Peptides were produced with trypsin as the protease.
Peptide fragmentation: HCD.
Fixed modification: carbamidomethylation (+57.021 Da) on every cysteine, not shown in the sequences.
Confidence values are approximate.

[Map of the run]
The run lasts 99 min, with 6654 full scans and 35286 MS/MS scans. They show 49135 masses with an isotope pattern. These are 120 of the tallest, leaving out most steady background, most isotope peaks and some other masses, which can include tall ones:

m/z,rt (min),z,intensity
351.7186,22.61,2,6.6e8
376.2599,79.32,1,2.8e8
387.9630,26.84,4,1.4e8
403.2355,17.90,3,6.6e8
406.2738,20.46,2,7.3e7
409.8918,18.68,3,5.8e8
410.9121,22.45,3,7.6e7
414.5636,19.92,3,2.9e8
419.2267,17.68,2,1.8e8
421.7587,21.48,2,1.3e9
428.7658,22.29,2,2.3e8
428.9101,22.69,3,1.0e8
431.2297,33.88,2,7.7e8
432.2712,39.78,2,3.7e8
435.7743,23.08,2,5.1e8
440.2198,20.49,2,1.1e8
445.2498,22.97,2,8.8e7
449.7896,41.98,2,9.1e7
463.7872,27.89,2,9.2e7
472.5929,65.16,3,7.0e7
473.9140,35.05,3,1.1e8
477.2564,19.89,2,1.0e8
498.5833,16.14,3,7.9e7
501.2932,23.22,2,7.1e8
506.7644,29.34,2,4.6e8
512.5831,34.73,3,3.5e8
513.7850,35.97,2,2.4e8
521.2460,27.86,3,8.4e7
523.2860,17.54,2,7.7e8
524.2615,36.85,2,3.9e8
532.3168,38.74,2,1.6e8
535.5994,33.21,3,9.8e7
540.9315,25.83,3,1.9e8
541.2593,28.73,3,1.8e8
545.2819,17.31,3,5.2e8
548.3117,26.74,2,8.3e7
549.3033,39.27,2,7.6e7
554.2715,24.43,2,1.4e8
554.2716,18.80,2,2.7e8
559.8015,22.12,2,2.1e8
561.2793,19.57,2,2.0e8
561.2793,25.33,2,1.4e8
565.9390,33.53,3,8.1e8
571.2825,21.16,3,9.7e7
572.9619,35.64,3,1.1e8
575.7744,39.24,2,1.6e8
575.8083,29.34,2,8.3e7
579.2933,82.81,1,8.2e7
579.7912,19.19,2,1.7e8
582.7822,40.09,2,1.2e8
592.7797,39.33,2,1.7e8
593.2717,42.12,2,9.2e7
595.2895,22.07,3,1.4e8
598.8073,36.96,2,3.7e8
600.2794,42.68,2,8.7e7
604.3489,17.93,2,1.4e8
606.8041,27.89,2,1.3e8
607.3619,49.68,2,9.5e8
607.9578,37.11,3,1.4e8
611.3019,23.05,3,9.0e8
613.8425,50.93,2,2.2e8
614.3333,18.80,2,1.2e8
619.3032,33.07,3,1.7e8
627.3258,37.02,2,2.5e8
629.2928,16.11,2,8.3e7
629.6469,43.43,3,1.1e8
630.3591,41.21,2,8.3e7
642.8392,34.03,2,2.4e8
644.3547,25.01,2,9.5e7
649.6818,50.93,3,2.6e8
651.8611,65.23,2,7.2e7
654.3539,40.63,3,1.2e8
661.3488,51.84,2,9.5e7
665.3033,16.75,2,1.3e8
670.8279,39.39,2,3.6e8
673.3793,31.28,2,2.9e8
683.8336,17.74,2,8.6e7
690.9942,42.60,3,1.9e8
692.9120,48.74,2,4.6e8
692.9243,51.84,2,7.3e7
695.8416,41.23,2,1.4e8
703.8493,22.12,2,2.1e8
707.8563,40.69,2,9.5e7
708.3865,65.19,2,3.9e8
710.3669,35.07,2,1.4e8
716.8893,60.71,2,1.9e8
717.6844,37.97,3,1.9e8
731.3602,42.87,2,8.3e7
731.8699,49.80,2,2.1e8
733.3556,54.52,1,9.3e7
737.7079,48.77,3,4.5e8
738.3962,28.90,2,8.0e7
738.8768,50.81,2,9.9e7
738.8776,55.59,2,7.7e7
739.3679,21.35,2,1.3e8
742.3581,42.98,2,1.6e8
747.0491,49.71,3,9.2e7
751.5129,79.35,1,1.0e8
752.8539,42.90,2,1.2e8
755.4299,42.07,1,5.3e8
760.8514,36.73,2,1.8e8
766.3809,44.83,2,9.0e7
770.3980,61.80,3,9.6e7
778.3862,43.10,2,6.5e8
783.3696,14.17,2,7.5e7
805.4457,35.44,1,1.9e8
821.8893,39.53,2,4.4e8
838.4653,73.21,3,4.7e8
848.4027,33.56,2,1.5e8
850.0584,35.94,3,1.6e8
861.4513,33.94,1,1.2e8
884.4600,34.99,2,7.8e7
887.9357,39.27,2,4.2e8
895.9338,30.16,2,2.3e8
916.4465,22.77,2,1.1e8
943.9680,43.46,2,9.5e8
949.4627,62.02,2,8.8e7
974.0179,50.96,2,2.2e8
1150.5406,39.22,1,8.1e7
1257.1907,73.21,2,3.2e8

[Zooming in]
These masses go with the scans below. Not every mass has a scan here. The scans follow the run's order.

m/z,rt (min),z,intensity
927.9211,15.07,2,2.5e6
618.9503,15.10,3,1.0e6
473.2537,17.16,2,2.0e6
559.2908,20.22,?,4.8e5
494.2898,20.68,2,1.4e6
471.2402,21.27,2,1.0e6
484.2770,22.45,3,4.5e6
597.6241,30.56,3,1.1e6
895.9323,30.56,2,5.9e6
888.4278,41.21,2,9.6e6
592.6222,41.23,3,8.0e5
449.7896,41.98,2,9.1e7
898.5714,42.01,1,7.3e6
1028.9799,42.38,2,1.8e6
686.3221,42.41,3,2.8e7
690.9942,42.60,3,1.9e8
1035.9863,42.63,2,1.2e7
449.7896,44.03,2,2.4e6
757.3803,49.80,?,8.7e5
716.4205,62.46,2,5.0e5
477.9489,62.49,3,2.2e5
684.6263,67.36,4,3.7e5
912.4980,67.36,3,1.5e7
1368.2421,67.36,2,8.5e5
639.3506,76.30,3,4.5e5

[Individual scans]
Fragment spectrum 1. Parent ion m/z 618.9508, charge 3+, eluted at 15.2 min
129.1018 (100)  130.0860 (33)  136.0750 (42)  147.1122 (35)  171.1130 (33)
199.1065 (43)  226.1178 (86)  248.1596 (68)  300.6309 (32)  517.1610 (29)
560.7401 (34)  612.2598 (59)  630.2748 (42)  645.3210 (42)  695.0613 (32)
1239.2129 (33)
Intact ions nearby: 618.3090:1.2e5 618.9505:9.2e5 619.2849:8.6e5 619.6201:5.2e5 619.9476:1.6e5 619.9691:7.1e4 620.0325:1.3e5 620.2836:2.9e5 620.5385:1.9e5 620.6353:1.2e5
Interpreted peaks:
147.1122	y1
248.1596	y2
645.3210	y6
199.1065	b2
630.2748	b6
129.1018	y1-H2O
130.0860	y1-NH3
612.2598	b6-H2O
171.1130	a2
226.1178	PQ internal
Sequences that fit:
- TPQSDTPPEQEGPQDTK	90%

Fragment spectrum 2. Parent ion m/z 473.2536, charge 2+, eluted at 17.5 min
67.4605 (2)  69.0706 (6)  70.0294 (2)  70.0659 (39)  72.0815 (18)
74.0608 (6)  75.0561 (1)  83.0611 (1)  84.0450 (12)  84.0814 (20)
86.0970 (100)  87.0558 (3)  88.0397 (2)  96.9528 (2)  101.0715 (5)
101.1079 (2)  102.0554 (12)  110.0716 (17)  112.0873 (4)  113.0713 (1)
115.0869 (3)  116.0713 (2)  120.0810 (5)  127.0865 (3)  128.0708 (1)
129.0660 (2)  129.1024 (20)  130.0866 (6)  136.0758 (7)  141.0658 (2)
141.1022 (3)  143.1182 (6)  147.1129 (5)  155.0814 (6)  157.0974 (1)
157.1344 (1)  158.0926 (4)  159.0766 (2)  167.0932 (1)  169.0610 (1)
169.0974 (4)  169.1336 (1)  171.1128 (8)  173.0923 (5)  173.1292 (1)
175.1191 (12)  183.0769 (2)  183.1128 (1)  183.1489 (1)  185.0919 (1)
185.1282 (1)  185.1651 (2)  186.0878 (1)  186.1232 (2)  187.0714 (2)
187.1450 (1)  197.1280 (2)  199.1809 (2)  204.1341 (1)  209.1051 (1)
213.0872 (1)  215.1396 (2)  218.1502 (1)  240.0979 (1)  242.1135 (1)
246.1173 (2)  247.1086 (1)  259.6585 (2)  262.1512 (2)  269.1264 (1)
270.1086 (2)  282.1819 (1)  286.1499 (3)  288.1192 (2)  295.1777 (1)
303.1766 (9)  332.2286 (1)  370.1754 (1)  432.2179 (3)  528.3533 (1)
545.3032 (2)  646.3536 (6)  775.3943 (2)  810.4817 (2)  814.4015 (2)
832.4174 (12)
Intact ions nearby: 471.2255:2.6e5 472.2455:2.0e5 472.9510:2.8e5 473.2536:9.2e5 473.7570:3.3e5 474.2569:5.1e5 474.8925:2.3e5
Interpreted peaks:
175.1191	y1
303.1766	y2
432.2179	y3
545.3032	y4
646.3536	y5
775.3943	y6
832.4174	y7
171.1128	b2
158.0926	y1-NH3
286.1499	y2-NH3
814.4015	y7-H2O
143.1182	a2
270.1086	GET-H2O internal
288.1192	GET internal
74.0608	imm T
84.0450	imm E-H2O
86.0970	imm L/I
101.0715	imm Q
102.0554	imm E
112.0873	imm R-NH3
Sequences that fit:
- IGETLEQR	99%

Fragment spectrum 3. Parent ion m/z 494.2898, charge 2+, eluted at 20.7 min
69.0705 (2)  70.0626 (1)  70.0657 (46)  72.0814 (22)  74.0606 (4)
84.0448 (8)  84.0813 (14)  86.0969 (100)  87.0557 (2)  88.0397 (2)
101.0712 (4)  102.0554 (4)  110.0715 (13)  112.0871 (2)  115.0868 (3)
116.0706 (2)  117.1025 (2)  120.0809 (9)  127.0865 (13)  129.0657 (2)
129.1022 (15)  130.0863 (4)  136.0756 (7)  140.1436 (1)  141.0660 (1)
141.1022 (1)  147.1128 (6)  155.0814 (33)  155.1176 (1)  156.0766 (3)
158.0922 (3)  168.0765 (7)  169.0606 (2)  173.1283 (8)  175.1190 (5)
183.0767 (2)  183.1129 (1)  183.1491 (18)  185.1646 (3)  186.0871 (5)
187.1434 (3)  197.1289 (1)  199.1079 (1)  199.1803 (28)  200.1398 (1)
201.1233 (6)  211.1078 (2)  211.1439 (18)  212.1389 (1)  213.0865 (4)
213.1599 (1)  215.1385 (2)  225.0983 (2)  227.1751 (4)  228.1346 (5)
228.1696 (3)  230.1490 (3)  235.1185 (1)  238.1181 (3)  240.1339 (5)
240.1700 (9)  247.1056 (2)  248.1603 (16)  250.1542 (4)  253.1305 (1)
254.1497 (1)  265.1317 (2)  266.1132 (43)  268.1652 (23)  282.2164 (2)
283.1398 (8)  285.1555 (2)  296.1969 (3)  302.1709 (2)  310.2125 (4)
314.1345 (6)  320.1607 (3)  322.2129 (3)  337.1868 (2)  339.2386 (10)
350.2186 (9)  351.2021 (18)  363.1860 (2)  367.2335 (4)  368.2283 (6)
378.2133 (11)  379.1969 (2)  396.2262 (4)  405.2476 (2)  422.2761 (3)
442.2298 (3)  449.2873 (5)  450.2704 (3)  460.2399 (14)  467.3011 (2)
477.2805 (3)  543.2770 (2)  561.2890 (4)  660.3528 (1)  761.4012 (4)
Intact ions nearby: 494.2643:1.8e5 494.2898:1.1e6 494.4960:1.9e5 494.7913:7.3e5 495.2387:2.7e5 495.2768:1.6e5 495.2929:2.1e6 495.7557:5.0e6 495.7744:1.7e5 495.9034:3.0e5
Interpreted peaks:
147.1128	y1
248.1603	y2
363.1860	y3
460.2399	y4
561.2890	y5
660.3528	y6
761.4012	y7
227.1751	b2
129.1022	y1-H2O
130.0863	y1-NH3
230.1490	y2-H2O
442.2298	y4-H2O
543.2770	y5-H2O
310.2125	b3-H2O
199.1803	a2
302.1709	TVT internal
314.1345	TPD internal
70.0657	imm P
72.0814	imm V
74.0606	imm T
84.0813	imm K-NH3
86.0969	imm L/I
88.0397	imm D
Sequences that fit:
- LITVTPDTK	99%

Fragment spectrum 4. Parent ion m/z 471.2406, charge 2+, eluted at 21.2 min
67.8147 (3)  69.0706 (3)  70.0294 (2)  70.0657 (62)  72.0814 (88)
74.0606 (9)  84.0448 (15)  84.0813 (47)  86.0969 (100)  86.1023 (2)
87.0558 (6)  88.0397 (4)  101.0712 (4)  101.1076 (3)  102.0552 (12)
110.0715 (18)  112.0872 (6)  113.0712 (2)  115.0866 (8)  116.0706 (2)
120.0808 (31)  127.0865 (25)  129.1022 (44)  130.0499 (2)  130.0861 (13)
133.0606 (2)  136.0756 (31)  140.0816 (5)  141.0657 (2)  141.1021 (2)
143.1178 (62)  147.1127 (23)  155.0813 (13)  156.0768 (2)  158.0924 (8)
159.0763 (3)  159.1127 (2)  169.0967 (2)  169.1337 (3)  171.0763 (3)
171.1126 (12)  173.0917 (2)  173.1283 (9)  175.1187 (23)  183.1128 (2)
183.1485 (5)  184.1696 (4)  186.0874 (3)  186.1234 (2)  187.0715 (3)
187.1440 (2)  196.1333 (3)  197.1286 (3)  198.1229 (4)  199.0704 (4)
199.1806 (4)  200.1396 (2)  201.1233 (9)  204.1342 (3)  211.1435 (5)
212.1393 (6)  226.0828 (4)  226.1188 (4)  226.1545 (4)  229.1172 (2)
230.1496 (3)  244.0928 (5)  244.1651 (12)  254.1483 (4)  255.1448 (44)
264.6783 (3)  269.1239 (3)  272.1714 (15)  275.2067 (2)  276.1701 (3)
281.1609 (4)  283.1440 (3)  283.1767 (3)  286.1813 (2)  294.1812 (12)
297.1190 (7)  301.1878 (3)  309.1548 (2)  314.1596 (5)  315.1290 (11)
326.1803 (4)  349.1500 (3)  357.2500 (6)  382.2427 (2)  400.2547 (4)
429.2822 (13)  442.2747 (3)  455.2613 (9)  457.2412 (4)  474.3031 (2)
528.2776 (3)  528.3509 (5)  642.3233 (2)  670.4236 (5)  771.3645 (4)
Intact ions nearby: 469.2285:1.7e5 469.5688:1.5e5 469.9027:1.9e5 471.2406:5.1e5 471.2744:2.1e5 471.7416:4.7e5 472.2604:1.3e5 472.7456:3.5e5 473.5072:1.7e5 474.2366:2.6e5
Interpreted peaks:
147.1127	y1
294.1812	y2
457.2412	y3
528.2776	y4
642.3233	y5
771.3645	y6
171.1126	b2
129.1022	y1-H2O
130.0861	y1-NH3
276.1701	y2-H2O
143.1178	a2
297.1190	ENA-H2O internal
315.1290	ENA internal
349.1500	NAY internal
72.0814	imm V
84.0448	imm E-H2O
84.0813	imm K-NH3
87.0558	imm N
101.1076	imm K
102.0552	imm E
120.0808	imm F
136.0756	imm Y
Sequences that fit:
- AVENAYFK	99%

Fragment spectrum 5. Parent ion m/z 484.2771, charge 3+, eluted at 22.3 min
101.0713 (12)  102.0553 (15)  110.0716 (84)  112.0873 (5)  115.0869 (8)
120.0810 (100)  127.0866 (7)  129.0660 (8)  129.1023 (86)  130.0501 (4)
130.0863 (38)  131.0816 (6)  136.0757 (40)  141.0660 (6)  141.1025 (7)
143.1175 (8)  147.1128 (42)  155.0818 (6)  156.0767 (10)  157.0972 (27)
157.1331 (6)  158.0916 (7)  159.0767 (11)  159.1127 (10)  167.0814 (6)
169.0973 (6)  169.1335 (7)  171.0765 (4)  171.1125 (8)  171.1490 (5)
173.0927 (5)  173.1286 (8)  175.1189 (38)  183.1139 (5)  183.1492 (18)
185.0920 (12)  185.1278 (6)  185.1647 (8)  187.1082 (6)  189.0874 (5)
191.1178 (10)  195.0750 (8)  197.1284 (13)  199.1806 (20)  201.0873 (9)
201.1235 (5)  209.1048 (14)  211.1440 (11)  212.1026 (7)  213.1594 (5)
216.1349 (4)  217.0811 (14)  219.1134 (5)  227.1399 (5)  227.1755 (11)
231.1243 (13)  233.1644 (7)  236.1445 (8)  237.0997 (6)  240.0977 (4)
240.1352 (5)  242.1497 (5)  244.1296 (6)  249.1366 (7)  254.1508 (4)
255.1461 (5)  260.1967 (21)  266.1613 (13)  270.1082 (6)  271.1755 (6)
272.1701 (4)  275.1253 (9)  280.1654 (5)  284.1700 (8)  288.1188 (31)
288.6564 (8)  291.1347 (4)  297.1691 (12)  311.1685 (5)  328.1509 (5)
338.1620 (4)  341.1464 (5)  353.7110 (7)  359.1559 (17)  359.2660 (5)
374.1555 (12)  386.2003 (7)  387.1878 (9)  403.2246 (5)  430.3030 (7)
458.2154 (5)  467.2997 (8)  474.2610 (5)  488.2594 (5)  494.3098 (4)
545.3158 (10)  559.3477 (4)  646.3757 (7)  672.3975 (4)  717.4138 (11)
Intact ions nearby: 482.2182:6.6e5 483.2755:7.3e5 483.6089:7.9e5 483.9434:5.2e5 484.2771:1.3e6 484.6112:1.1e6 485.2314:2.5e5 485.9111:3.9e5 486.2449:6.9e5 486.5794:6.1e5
Interpreted peaks:
147.1128	y1
260.1967	y2
359.2660	y3
430.3030	y4
559.3477	y5
646.3757	y6
717.4138	y7
266.1613	b2
403.2246	b3
474.2610	b4
311.1685	b5²⁺
129.1023	y1-H2O
130.0863	y1-NH3
271.1755	y5-H2O²⁺
249.1366	b2-NH3
270.1082	ASE-H2O internal
288.1188	ASE internal
359.1559	ASEA internal
387.1878	SEAV internal
102.0553	imm E
110.0716	imm H
120.0810	imm F
Sequences that fit:
- KHHAFLASEAVIK	99%

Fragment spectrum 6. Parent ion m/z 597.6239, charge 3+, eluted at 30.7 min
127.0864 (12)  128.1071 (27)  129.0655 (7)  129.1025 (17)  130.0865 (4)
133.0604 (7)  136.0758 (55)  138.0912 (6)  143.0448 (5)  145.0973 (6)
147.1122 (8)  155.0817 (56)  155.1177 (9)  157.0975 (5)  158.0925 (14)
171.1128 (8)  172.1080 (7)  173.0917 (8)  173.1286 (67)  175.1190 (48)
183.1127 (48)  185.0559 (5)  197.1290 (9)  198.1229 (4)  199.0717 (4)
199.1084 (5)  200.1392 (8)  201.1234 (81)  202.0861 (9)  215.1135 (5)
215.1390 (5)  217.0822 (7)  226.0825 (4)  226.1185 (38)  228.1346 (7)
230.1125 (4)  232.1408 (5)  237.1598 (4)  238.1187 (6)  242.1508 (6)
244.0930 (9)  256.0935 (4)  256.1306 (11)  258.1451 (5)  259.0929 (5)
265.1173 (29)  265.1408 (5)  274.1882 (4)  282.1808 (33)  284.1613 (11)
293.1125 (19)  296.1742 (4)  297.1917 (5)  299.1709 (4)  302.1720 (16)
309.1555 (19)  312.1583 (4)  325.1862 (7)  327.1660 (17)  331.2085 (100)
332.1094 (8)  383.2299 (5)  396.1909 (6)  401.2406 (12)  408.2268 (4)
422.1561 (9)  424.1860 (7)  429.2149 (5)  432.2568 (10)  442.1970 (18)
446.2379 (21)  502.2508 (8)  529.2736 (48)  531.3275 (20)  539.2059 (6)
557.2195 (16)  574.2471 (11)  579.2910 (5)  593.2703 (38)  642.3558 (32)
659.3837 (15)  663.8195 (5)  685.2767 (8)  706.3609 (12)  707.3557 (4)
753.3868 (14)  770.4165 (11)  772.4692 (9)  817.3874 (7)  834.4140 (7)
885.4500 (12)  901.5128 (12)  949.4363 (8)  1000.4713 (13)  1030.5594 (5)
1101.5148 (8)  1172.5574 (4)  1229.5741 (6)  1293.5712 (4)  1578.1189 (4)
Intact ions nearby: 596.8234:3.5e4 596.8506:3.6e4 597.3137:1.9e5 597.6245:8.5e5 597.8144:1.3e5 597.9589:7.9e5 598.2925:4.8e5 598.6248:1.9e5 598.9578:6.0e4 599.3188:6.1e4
Interpreted peaks:
175.1190	y1
274.1882	y2
331.2085	y3
446.2379	y4
593.2703	y5
706.3609	y6
834.4140	y7
949.4363	y8
1293.5712	y12
201.1234	b2
401.2406	b4
158.0925	y1-NH3
429.2149	y4-NH3
529.2736	y5-CH4SO
642.3558	y6-CH4SO
770.4165	y7-CH4SO
817.3874	y7-NH3
1000.4713	y9-CH4SO
1101.5148	y10-CH4SO
574.2471	y10-H2O²⁺
1172.5574	y11-CH4SO
1229.5741	y12-CH4SO
183.1127	b2-H2O
282.1808	b3-H2O
383.2299	b4-H2O
173.1286	a2
226.1185	PGA internal
230.1125	GAT internal
238.1187	TPG-H2O internal
256.1306	TPG internal
284.1613	TVT-H2O internal
302.1720	TVT internal
327.1660	TPGA internal
332.1094	TDD internal
557.2195	PGATDD internal
Sequences that fit:
- VTVTPGATDDQIM(ox)DGVR	99%
Probably mixed in: YEELQVTVGR (2+, m/z 597.31): y2 232.1408, b2 293.1125, b3 422.1561, y4 432.2568, y5 531.3275, y6 659.3837, y7 772.4692, y8 901.5128, y9 1030.5594

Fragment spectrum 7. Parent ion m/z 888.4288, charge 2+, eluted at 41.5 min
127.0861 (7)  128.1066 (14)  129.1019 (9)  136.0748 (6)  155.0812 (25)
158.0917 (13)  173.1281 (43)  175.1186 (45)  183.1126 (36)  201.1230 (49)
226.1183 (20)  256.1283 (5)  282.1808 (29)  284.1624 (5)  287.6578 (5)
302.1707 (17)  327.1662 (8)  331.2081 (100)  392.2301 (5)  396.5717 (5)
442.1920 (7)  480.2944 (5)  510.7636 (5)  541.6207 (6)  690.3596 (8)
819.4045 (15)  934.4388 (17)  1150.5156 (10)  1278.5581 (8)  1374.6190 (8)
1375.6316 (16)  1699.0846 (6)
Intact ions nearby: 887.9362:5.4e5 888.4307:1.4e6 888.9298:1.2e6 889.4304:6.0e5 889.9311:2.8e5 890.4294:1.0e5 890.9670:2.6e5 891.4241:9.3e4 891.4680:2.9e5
Against scan 6, the neutral mass is about 15.01 Da lighter. Shared peaks include that scan's b2, y1 and y3. Shifted by that mass: that scan's y7 to 819.4045, y8 to 934.4388, y12 to 1278.5581.
Interpreted peaks:
175.1186	y1
331.2081	y3
690.3596	y6
819.4045	y7
934.4388	y8
1150.5156	y10
1278.5581	y12
1375.6316	y13
201.1230	b2
158.0917	y1-NH3
183.1126	b2-H2O
282.1808	b3-H2O
173.1281	a2
127.0861	PG-CO internal
155.0812	PG internal
226.1183	PGA internal
256.1283	TPG internal
284.1624	TVT-H2O internal
302.1707	TVT internal
327.1662	TPGA internal
442.1920	PGATD internal
Sequences that fit:
- VTVTPGATDDQ(deam)IMDGVR	99%

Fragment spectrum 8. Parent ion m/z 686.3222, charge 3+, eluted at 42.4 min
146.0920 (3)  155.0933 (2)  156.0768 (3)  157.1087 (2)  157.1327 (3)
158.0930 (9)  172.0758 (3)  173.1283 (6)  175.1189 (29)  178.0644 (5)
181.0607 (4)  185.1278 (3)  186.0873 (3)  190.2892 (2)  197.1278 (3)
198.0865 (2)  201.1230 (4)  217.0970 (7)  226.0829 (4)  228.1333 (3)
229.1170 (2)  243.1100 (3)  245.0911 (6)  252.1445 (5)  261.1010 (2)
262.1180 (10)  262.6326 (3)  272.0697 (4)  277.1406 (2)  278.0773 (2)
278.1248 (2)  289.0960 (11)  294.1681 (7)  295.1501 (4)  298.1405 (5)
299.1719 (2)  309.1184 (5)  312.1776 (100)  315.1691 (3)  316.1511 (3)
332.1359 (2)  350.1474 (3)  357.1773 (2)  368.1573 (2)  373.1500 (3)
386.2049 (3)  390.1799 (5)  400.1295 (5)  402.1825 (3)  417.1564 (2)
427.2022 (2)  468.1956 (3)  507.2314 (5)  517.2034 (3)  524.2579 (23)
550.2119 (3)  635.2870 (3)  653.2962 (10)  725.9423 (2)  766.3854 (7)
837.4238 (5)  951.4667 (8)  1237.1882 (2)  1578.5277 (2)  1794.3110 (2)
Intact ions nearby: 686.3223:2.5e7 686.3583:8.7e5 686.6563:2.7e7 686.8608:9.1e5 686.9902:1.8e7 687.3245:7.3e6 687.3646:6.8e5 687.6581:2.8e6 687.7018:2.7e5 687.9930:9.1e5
Interpreted peaks:
175.1189	y1
312.1776	y2
427.2022	y3
524.2579	y4
262.6326	y4²⁺
653.2962	y5
766.3854	y6
837.4238	y7
951.4667	y8
262.1180	b2
390.1799	b3
550.2119	b4
157.1087	y1-H2O
158.0930	y1-NH3
294.1681	y2-H2O
295.1501	y2-NH3
507.2314	y4-NH3
635.2870	y5-H2O
245.0911	b2-NH3
373.1500	b3-NH3
157.1327	AL-CO internal
173.1283	SI-CO internal
185.1278	AL internal
186.0873	NA internal
201.1230	SI internal
228.1333	IN internal
229.1170	LD internal
243.1100	NQ internal
261.1010	QC-CO internal
289.0960	QC internal
298.1405	LDS-H2O internal
299.1719	INA internal
315.1691	SIN internal
316.1511	LDS internal
350.1474	PDH internal
357.1773	QLD internal
386.2049	SINA internal
402.1825	CQL internal
417.1564	QCQ internal
Sequences that fit:
- FNQCQLDSINALEPDHR	99%

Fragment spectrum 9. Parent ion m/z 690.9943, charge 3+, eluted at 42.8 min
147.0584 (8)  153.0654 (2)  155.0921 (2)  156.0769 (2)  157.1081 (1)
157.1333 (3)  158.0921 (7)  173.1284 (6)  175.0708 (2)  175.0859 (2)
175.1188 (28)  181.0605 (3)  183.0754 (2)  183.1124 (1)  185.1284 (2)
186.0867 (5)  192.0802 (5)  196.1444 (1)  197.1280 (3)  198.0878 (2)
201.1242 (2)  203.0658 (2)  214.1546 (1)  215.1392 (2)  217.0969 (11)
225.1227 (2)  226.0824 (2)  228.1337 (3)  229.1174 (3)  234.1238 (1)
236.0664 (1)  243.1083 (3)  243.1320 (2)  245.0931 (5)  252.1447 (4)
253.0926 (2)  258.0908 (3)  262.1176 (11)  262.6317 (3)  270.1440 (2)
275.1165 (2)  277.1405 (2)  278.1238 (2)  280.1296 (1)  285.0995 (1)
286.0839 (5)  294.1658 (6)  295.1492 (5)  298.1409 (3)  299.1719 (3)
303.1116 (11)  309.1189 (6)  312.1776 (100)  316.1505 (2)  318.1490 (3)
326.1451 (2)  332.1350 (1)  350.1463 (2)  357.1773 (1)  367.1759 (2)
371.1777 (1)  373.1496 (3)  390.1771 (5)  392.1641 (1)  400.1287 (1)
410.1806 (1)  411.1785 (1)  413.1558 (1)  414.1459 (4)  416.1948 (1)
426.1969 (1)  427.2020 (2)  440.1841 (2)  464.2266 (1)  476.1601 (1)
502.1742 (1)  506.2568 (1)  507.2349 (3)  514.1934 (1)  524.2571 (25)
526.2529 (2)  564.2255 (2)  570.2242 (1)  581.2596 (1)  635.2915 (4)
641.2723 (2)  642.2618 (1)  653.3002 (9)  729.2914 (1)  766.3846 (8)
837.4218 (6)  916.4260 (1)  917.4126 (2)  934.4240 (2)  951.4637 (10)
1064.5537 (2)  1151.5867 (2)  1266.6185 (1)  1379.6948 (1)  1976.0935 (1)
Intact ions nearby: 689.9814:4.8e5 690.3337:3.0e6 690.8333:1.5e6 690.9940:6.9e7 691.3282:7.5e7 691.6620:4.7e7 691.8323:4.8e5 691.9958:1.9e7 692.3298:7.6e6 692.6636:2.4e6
Interpreted peaks:
175.1188	y1
312.1776	y2
427.2020	y3
524.2571	y4
262.6317	y4²⁺
653.3002	y5
766.3846	y6
837.4218	y7
951.4637	y8
1064.5537	y9
262.1176	b2
390.1771	b3
157.1081	y1-H2O
158.0921	y1-NH3
294.1658	y2-H2O
295.1492	y2-NH3
410.1806	y3-NH3
507.2349	y4-NH3
635.2915	y5-H2O
318.1490	y5-H2O²⁺
245.0931	b2-NH3
373.1496	b3-NH3
234.1238	a2
157.1333	AL-CO internal
185.1284	AL internal
186.0867	NA internal
197.1280	TI-H2O internal
201.1242	LD-CO internal
215.1392	TI internal
225.1227	LE-H2O internal
228.1337	IN internal
229.1174	LD internal
243.1083	NQ internal
243.1320	LE internal
253.0926	DH internal
299.1719	INA internal
350.1463	PDH internal
357.1773	QLD internal
Sequences that fit:
- FNQCQLDTINALEPDHR	99%

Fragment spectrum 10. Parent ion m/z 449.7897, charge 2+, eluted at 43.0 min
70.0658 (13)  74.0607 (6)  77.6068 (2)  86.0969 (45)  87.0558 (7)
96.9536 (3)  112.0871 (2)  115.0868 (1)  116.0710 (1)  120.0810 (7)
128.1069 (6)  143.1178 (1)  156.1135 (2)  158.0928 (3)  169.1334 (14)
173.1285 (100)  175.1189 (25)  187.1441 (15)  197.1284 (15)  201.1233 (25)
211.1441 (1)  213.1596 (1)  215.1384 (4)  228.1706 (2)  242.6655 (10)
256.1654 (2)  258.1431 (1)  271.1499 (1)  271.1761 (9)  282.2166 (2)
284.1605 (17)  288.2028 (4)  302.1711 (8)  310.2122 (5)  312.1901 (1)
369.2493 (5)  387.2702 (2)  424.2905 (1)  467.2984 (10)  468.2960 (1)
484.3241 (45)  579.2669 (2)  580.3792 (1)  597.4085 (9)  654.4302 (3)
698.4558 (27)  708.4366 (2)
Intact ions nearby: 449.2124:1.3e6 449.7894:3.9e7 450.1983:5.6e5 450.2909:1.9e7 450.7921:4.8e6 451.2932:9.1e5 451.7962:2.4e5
Interpreted peaks:
175.1189	y1
288.2028	y2
387.2702	y3
484.3241	y4
242.6655	y4²⁺
597.4085	y5
698.4558	y6
201.1233	b2
302.1711	b3
158.0928	y1-NH3
271.1761	y2-NH3
467.2984	y4-NH3
580.3792	y5-NH3
284.1605	b3-H2O
173.1285	a2
169.1334	PV-CO internal
187.1441	LT-CO internal
197.1284	PV internal
211.1441	LP internal
213.1596	VL internal
215.1384	LT internal
310.2122	LPV internal
312.1901	TLP internal
70.0658	imm P
74.0607	imm T
86.0969	imm L/I
112.0871	imm R-NH3
Sequences that fit:
- SLTLPVLR	99%

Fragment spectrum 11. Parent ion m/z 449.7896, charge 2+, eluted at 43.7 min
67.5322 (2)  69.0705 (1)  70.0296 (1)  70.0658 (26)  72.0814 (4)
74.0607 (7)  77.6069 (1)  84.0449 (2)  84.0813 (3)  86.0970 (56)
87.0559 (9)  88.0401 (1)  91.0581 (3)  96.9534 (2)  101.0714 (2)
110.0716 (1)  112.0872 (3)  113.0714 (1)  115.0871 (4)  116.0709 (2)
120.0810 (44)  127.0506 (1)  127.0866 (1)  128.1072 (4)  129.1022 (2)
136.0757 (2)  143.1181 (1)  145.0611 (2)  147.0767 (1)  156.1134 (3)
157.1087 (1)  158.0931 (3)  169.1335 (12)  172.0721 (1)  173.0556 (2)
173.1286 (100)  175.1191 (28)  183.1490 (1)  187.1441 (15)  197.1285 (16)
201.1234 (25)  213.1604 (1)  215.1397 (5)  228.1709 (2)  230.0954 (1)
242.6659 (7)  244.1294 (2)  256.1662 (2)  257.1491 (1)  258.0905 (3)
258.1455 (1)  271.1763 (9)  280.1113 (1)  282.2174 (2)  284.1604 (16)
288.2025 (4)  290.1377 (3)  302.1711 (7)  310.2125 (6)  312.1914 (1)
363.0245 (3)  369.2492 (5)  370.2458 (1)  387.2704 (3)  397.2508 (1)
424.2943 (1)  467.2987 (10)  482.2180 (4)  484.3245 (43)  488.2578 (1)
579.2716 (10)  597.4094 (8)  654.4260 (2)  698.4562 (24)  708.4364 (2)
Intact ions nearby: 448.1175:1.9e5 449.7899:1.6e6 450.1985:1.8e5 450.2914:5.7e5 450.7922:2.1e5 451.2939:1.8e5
The same precursor as scan 10. Shared peaks include that scan's b3, y1, y2, y3, y4, y4²⁺, y5 and y6.
Interpreted peaks:
175.1191	y1
288.2025	y2
387.2704	y3
484.3245	y4
242.6659	y4²⁺
597.4094	y5
698.4562	y6
201.1234	b2
302.1711	b3
157.1087	y1-H2O
158.0931	y1-NH3
271.1763	y2-NH3
370.2458	y3-NH3
467.2987	y4-NH3
284.1604	b3-H2O
173.1286	a2
169.1335	PV-CO internal
187.1441	LT-CO internal
197.1285	PV internal
213.1604	VL internal
215.1397	LT internal
310.2125	LPV internal
312.1914	TLP internal
70.0658	imm P
72.0814	imm V
74.0607	imm T
86.0970	imm L/I
112.0872	imm R-NH3
Sequences that fit:
- SLTLPVLR	99%

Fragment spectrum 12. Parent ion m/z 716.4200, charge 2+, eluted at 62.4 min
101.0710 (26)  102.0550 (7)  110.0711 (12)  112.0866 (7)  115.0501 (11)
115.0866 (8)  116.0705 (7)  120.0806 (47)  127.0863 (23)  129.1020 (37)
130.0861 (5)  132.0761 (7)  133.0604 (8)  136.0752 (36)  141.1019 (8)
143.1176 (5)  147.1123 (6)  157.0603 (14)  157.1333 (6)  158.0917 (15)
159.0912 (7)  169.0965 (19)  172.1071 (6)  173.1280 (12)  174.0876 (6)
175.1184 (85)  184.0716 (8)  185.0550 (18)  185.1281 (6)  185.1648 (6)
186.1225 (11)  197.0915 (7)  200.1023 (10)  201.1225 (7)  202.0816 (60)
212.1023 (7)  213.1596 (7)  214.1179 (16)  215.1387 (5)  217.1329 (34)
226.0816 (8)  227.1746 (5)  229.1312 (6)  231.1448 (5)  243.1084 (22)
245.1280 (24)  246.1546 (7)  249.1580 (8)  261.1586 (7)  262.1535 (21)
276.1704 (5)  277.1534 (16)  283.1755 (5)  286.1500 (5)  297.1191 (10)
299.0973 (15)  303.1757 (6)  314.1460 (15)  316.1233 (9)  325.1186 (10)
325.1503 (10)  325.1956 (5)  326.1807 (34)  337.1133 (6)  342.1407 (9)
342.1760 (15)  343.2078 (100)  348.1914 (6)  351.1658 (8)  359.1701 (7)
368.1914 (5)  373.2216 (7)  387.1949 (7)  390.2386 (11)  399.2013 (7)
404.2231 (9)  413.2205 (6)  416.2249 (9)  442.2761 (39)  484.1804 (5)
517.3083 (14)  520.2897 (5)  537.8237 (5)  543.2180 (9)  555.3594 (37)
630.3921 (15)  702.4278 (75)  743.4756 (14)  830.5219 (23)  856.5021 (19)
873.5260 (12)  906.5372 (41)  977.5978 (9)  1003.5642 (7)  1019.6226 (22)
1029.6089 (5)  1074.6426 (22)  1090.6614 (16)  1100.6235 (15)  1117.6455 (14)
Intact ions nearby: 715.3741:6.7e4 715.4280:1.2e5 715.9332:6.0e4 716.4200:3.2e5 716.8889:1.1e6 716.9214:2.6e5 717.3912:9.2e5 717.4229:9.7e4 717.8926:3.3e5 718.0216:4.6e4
Interpreted peaks:
175.1184	y1
246.1546	y2
303.1757	y3
404.2231	y4
517.3083	y5
630.3921	y6
743.4756	y7
906.5372	y8
1019.6226	y9
1090.6614	y10
214.1179	b2
342.1760	b3
158.0917	y1-NH3
229.1312	y2-NH3
286.1500	y3-NH3
387.1949	y4-NH3
197.0915	b2-NH3
325.1503	b3-NH3
186.1225	a2
314.1460	NQA internal
348.1914	AIY internal
390.2386	IYL internal
101.0710	imm Q
112.0866	imm R-NH3
136.0752	imm Y
Sequences that fit:
- VNQAIYLLITGAR	99%

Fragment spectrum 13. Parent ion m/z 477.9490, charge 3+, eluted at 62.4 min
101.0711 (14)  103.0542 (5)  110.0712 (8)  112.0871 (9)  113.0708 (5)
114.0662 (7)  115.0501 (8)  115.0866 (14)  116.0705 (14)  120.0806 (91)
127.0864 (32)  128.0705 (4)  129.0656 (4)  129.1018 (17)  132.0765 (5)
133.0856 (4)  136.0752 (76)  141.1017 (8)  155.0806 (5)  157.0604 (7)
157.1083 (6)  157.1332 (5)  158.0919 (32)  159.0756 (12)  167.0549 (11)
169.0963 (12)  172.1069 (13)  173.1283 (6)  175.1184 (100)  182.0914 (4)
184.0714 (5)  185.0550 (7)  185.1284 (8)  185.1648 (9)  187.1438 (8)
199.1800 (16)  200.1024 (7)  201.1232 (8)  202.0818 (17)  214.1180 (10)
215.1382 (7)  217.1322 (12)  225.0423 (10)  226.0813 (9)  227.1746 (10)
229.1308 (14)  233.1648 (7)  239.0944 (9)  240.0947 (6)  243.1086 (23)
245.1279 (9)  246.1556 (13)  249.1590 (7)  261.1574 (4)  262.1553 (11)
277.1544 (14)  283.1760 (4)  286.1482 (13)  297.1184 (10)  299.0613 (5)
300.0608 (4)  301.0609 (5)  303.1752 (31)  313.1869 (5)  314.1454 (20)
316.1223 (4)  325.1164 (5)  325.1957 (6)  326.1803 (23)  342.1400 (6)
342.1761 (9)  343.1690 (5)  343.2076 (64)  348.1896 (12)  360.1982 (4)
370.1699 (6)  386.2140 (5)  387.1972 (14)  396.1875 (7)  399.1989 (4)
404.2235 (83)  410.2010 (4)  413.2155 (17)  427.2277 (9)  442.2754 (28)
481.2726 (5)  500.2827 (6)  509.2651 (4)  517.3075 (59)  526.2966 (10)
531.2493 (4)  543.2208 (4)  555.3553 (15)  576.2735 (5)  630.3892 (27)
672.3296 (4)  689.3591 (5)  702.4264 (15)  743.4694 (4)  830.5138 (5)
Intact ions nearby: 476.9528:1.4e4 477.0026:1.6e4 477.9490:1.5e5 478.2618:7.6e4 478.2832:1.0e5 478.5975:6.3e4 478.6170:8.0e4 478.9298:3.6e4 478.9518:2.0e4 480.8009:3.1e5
Same neutral mass as scan 12, at another charge and at about the same time. Shared peaks include scan 12's b3, y1, y2, y3, y4, y5, y6 and y7.
Interpreted peaks:
175.1184	y1
246.1556	y2
303.1752	y3
404.2235	y4
517.3075	y5
630.3892	y6
743.4694	y7
214.1180	b2
342.1761	b3
413.2155	b4
526.2966	b5
689.3591	b6
157.1083	y1-H2O
158.0919	y1-NH3
229.1308	y2-NH3
286.1482	y3-NH3
386.2140	y4-H2O
387.1972	y4-NH3
500.2827	y5-NH3
396.1875	b4-NH3
509.2651	b5-NH3
672.3296	b6-NH3
313.1869	QAI internal
314.1454	NQA internal
348.1896	AIY internal
427.2277	NQAI internal
101.0711	imm Q
112.0871	imm R-NH3
136.0752	imm Y
Sequences that fit:
- VNQAIYLLITGAR	99%

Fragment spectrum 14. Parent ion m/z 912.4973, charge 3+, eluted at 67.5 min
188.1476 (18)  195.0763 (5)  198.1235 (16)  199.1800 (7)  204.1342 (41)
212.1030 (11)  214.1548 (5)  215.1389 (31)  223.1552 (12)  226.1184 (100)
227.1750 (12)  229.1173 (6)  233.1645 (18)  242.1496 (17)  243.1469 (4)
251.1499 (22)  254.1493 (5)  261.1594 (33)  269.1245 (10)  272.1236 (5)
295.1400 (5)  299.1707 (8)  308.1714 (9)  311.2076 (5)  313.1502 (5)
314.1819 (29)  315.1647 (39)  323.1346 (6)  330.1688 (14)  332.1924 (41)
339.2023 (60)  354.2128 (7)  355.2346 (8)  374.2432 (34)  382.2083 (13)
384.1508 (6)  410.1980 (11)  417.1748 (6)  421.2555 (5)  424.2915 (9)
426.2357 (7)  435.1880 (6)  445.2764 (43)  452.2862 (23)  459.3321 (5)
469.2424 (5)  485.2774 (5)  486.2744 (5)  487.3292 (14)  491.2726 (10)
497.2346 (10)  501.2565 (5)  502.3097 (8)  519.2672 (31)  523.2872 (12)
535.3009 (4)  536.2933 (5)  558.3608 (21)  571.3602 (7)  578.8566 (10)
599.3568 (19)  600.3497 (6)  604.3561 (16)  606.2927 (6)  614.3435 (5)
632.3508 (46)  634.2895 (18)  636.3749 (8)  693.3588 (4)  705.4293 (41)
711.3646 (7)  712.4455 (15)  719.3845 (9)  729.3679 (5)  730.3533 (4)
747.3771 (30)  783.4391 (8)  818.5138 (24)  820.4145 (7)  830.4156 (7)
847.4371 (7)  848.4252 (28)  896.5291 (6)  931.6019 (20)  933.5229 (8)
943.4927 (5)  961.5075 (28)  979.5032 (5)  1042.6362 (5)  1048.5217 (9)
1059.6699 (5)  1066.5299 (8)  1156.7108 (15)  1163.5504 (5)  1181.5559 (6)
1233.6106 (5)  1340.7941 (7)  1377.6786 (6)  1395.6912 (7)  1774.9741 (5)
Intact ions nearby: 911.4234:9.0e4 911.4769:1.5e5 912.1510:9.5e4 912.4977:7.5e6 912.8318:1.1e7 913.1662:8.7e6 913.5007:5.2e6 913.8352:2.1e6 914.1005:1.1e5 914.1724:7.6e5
Interpreted peaks:
204.1342	y2
332.1924	y3
445.2764	y4
558.3608	y5
705.4293	y6
818.5138	y7
931.6019	y8
1156.7108	y10
578.8566	y10²⁺
1340.7941	y12
1774.9741	y16
215.1389	b2
330.1688	b3
711.3646	b7
848.4252	b8
961.5075	b9
1395.6912	b13
314.1819	y3-H2O
315.1647	y3-NH3
1042.6362	y9-NH3
693.3588	b7-H2O
830.4156	b8-H2O
943.4927	b9-H2O
1377.6786	b13-H2O
269.1245	PNG internal
272.1236	SPS internal
295.1400	SPQ-H2O internal
299.1707	IQG internal
308.1714	GLH internal
313.1502	SPQ internal
339.2023	PQL internal
355.2346	QLI internal
374.2432	LIF internal
382.2083	PNGL internal
384.1508	DPNG internal
421.2555	GLHL internal
426.2357	SPQL internal
435.1880	PSYS internal
452.2862	PQLI internal
487.3292	LIFI internal
519.2672	PNGLH internal
523.2872	PSPQL internal
599.3568	PQLIF internal
632.3508	PNGLHL internal
636.3749	PSPQLI internal
Sequences that fit:
- TIDPNGLHLPSYSPSPQLIFIIQGK	99%

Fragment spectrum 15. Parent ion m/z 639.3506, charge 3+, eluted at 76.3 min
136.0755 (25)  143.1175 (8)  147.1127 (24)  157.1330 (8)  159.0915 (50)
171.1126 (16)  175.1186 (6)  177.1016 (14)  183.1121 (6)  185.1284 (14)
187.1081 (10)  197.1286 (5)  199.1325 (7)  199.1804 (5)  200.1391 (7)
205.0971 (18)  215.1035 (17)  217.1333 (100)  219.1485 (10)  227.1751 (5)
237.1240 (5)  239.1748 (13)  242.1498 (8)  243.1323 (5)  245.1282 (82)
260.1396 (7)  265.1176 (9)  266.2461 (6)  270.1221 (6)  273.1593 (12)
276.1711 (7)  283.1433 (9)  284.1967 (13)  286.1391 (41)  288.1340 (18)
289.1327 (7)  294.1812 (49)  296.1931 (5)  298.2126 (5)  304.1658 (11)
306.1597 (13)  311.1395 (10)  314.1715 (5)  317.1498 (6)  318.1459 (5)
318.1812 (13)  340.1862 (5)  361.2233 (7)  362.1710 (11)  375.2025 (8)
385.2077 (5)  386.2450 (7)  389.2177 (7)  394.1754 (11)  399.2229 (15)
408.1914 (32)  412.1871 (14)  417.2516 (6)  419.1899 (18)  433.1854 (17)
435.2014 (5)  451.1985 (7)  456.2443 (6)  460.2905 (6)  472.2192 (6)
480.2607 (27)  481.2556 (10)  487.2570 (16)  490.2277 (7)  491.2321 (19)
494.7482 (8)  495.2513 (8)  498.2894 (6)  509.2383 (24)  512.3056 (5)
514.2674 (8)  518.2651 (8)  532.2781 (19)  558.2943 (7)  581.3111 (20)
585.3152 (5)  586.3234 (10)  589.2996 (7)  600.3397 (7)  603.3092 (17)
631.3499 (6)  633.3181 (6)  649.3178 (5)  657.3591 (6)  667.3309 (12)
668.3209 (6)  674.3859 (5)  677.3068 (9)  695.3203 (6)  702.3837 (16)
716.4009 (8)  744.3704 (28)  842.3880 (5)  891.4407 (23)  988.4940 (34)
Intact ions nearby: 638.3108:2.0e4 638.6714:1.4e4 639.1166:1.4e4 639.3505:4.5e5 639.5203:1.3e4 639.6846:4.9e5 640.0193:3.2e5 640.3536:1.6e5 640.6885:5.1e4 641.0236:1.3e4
Interpreted peaks:
147.1127	y1
294.1812	y2
480.2607	y3
581.3111	y4
744.3704	y5
891.4407	y6
988.4940	y7
494.7482	y7²⁺
171.1126	b2
318.1812	b3
417.2516	b4
532.2781	b5
631.3499	b6
702.3837	b7
276.1711	y2-H2O
514.2674	b5-H2O
143.1175	a2
674.3859	a7
284.1967	VAL internal
286.1391	DVA internal
298.2126	ALI internal
304.1658	GFV internal
314.1715	VDV internal
362.1710	FVD internal
385.2077	VDVA internal
394.1754	FYT-H2O internal
399.2229	DVAL internal
408.1914	PFY internal
412.1871	FYT internal
419.1899	GFVD internal
433.1854	YTW-H2O internal
435.2014	TWF internal
451.1985	YTW internal
509.2383	PFYT internal
695.3203	PFYTW internal
842.3880	PFYTWF internal
136.0755	imm Y
159.0915	imm W
495.2513	y7²⁺ 13C
Sequences that fit:
- LGFVDVALIPFYTWFK	99%

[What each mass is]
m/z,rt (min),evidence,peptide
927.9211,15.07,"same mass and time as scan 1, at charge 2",TPQSDTPPEQEGPQDTK
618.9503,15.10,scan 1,TPQSDTPPEQEGPQDTK
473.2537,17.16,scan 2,IGETLEQR
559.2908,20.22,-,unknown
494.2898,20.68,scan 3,LITVTPDTK
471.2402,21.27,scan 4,AVENAYFK
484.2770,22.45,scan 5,KHHAFLASEAVIK
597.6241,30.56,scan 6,VTVTPGATDDQIM(ox)DGVR
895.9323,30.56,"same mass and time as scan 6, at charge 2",VTVTPGATDDQIM(ox)DGVR
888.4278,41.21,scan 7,VTVTPGATDDQ(deam)IMDGVR
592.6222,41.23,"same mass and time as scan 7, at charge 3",VTVTPGATDDQ(deam)IMDGVR
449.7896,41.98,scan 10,SLTLPVLR
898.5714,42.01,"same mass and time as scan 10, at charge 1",SLTLPVLR
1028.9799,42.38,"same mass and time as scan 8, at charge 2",FNQCQLDSINALEPDHR
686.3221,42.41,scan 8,FNQCQLDSINALEPDHR
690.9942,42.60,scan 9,FNQCQLDTINALEPDHR
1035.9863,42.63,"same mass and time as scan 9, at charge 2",FNQCQLDTINALEPDHR
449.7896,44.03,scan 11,SLTLPVLR
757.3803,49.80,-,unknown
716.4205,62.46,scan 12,VNQAIYLLITGAR
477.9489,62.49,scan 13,VNQAIYLLITGAR
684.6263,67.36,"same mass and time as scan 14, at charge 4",TIDPNGLHLPSYSPSPQLIFIIQGK
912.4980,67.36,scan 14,TIDPNGLHLPSYSPSPQLIFIIQGK
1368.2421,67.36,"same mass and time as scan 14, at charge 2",TIDPNGLHLPSYSPSPQLIFIIQGK
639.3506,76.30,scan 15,LGFVDVALIPFYTWFK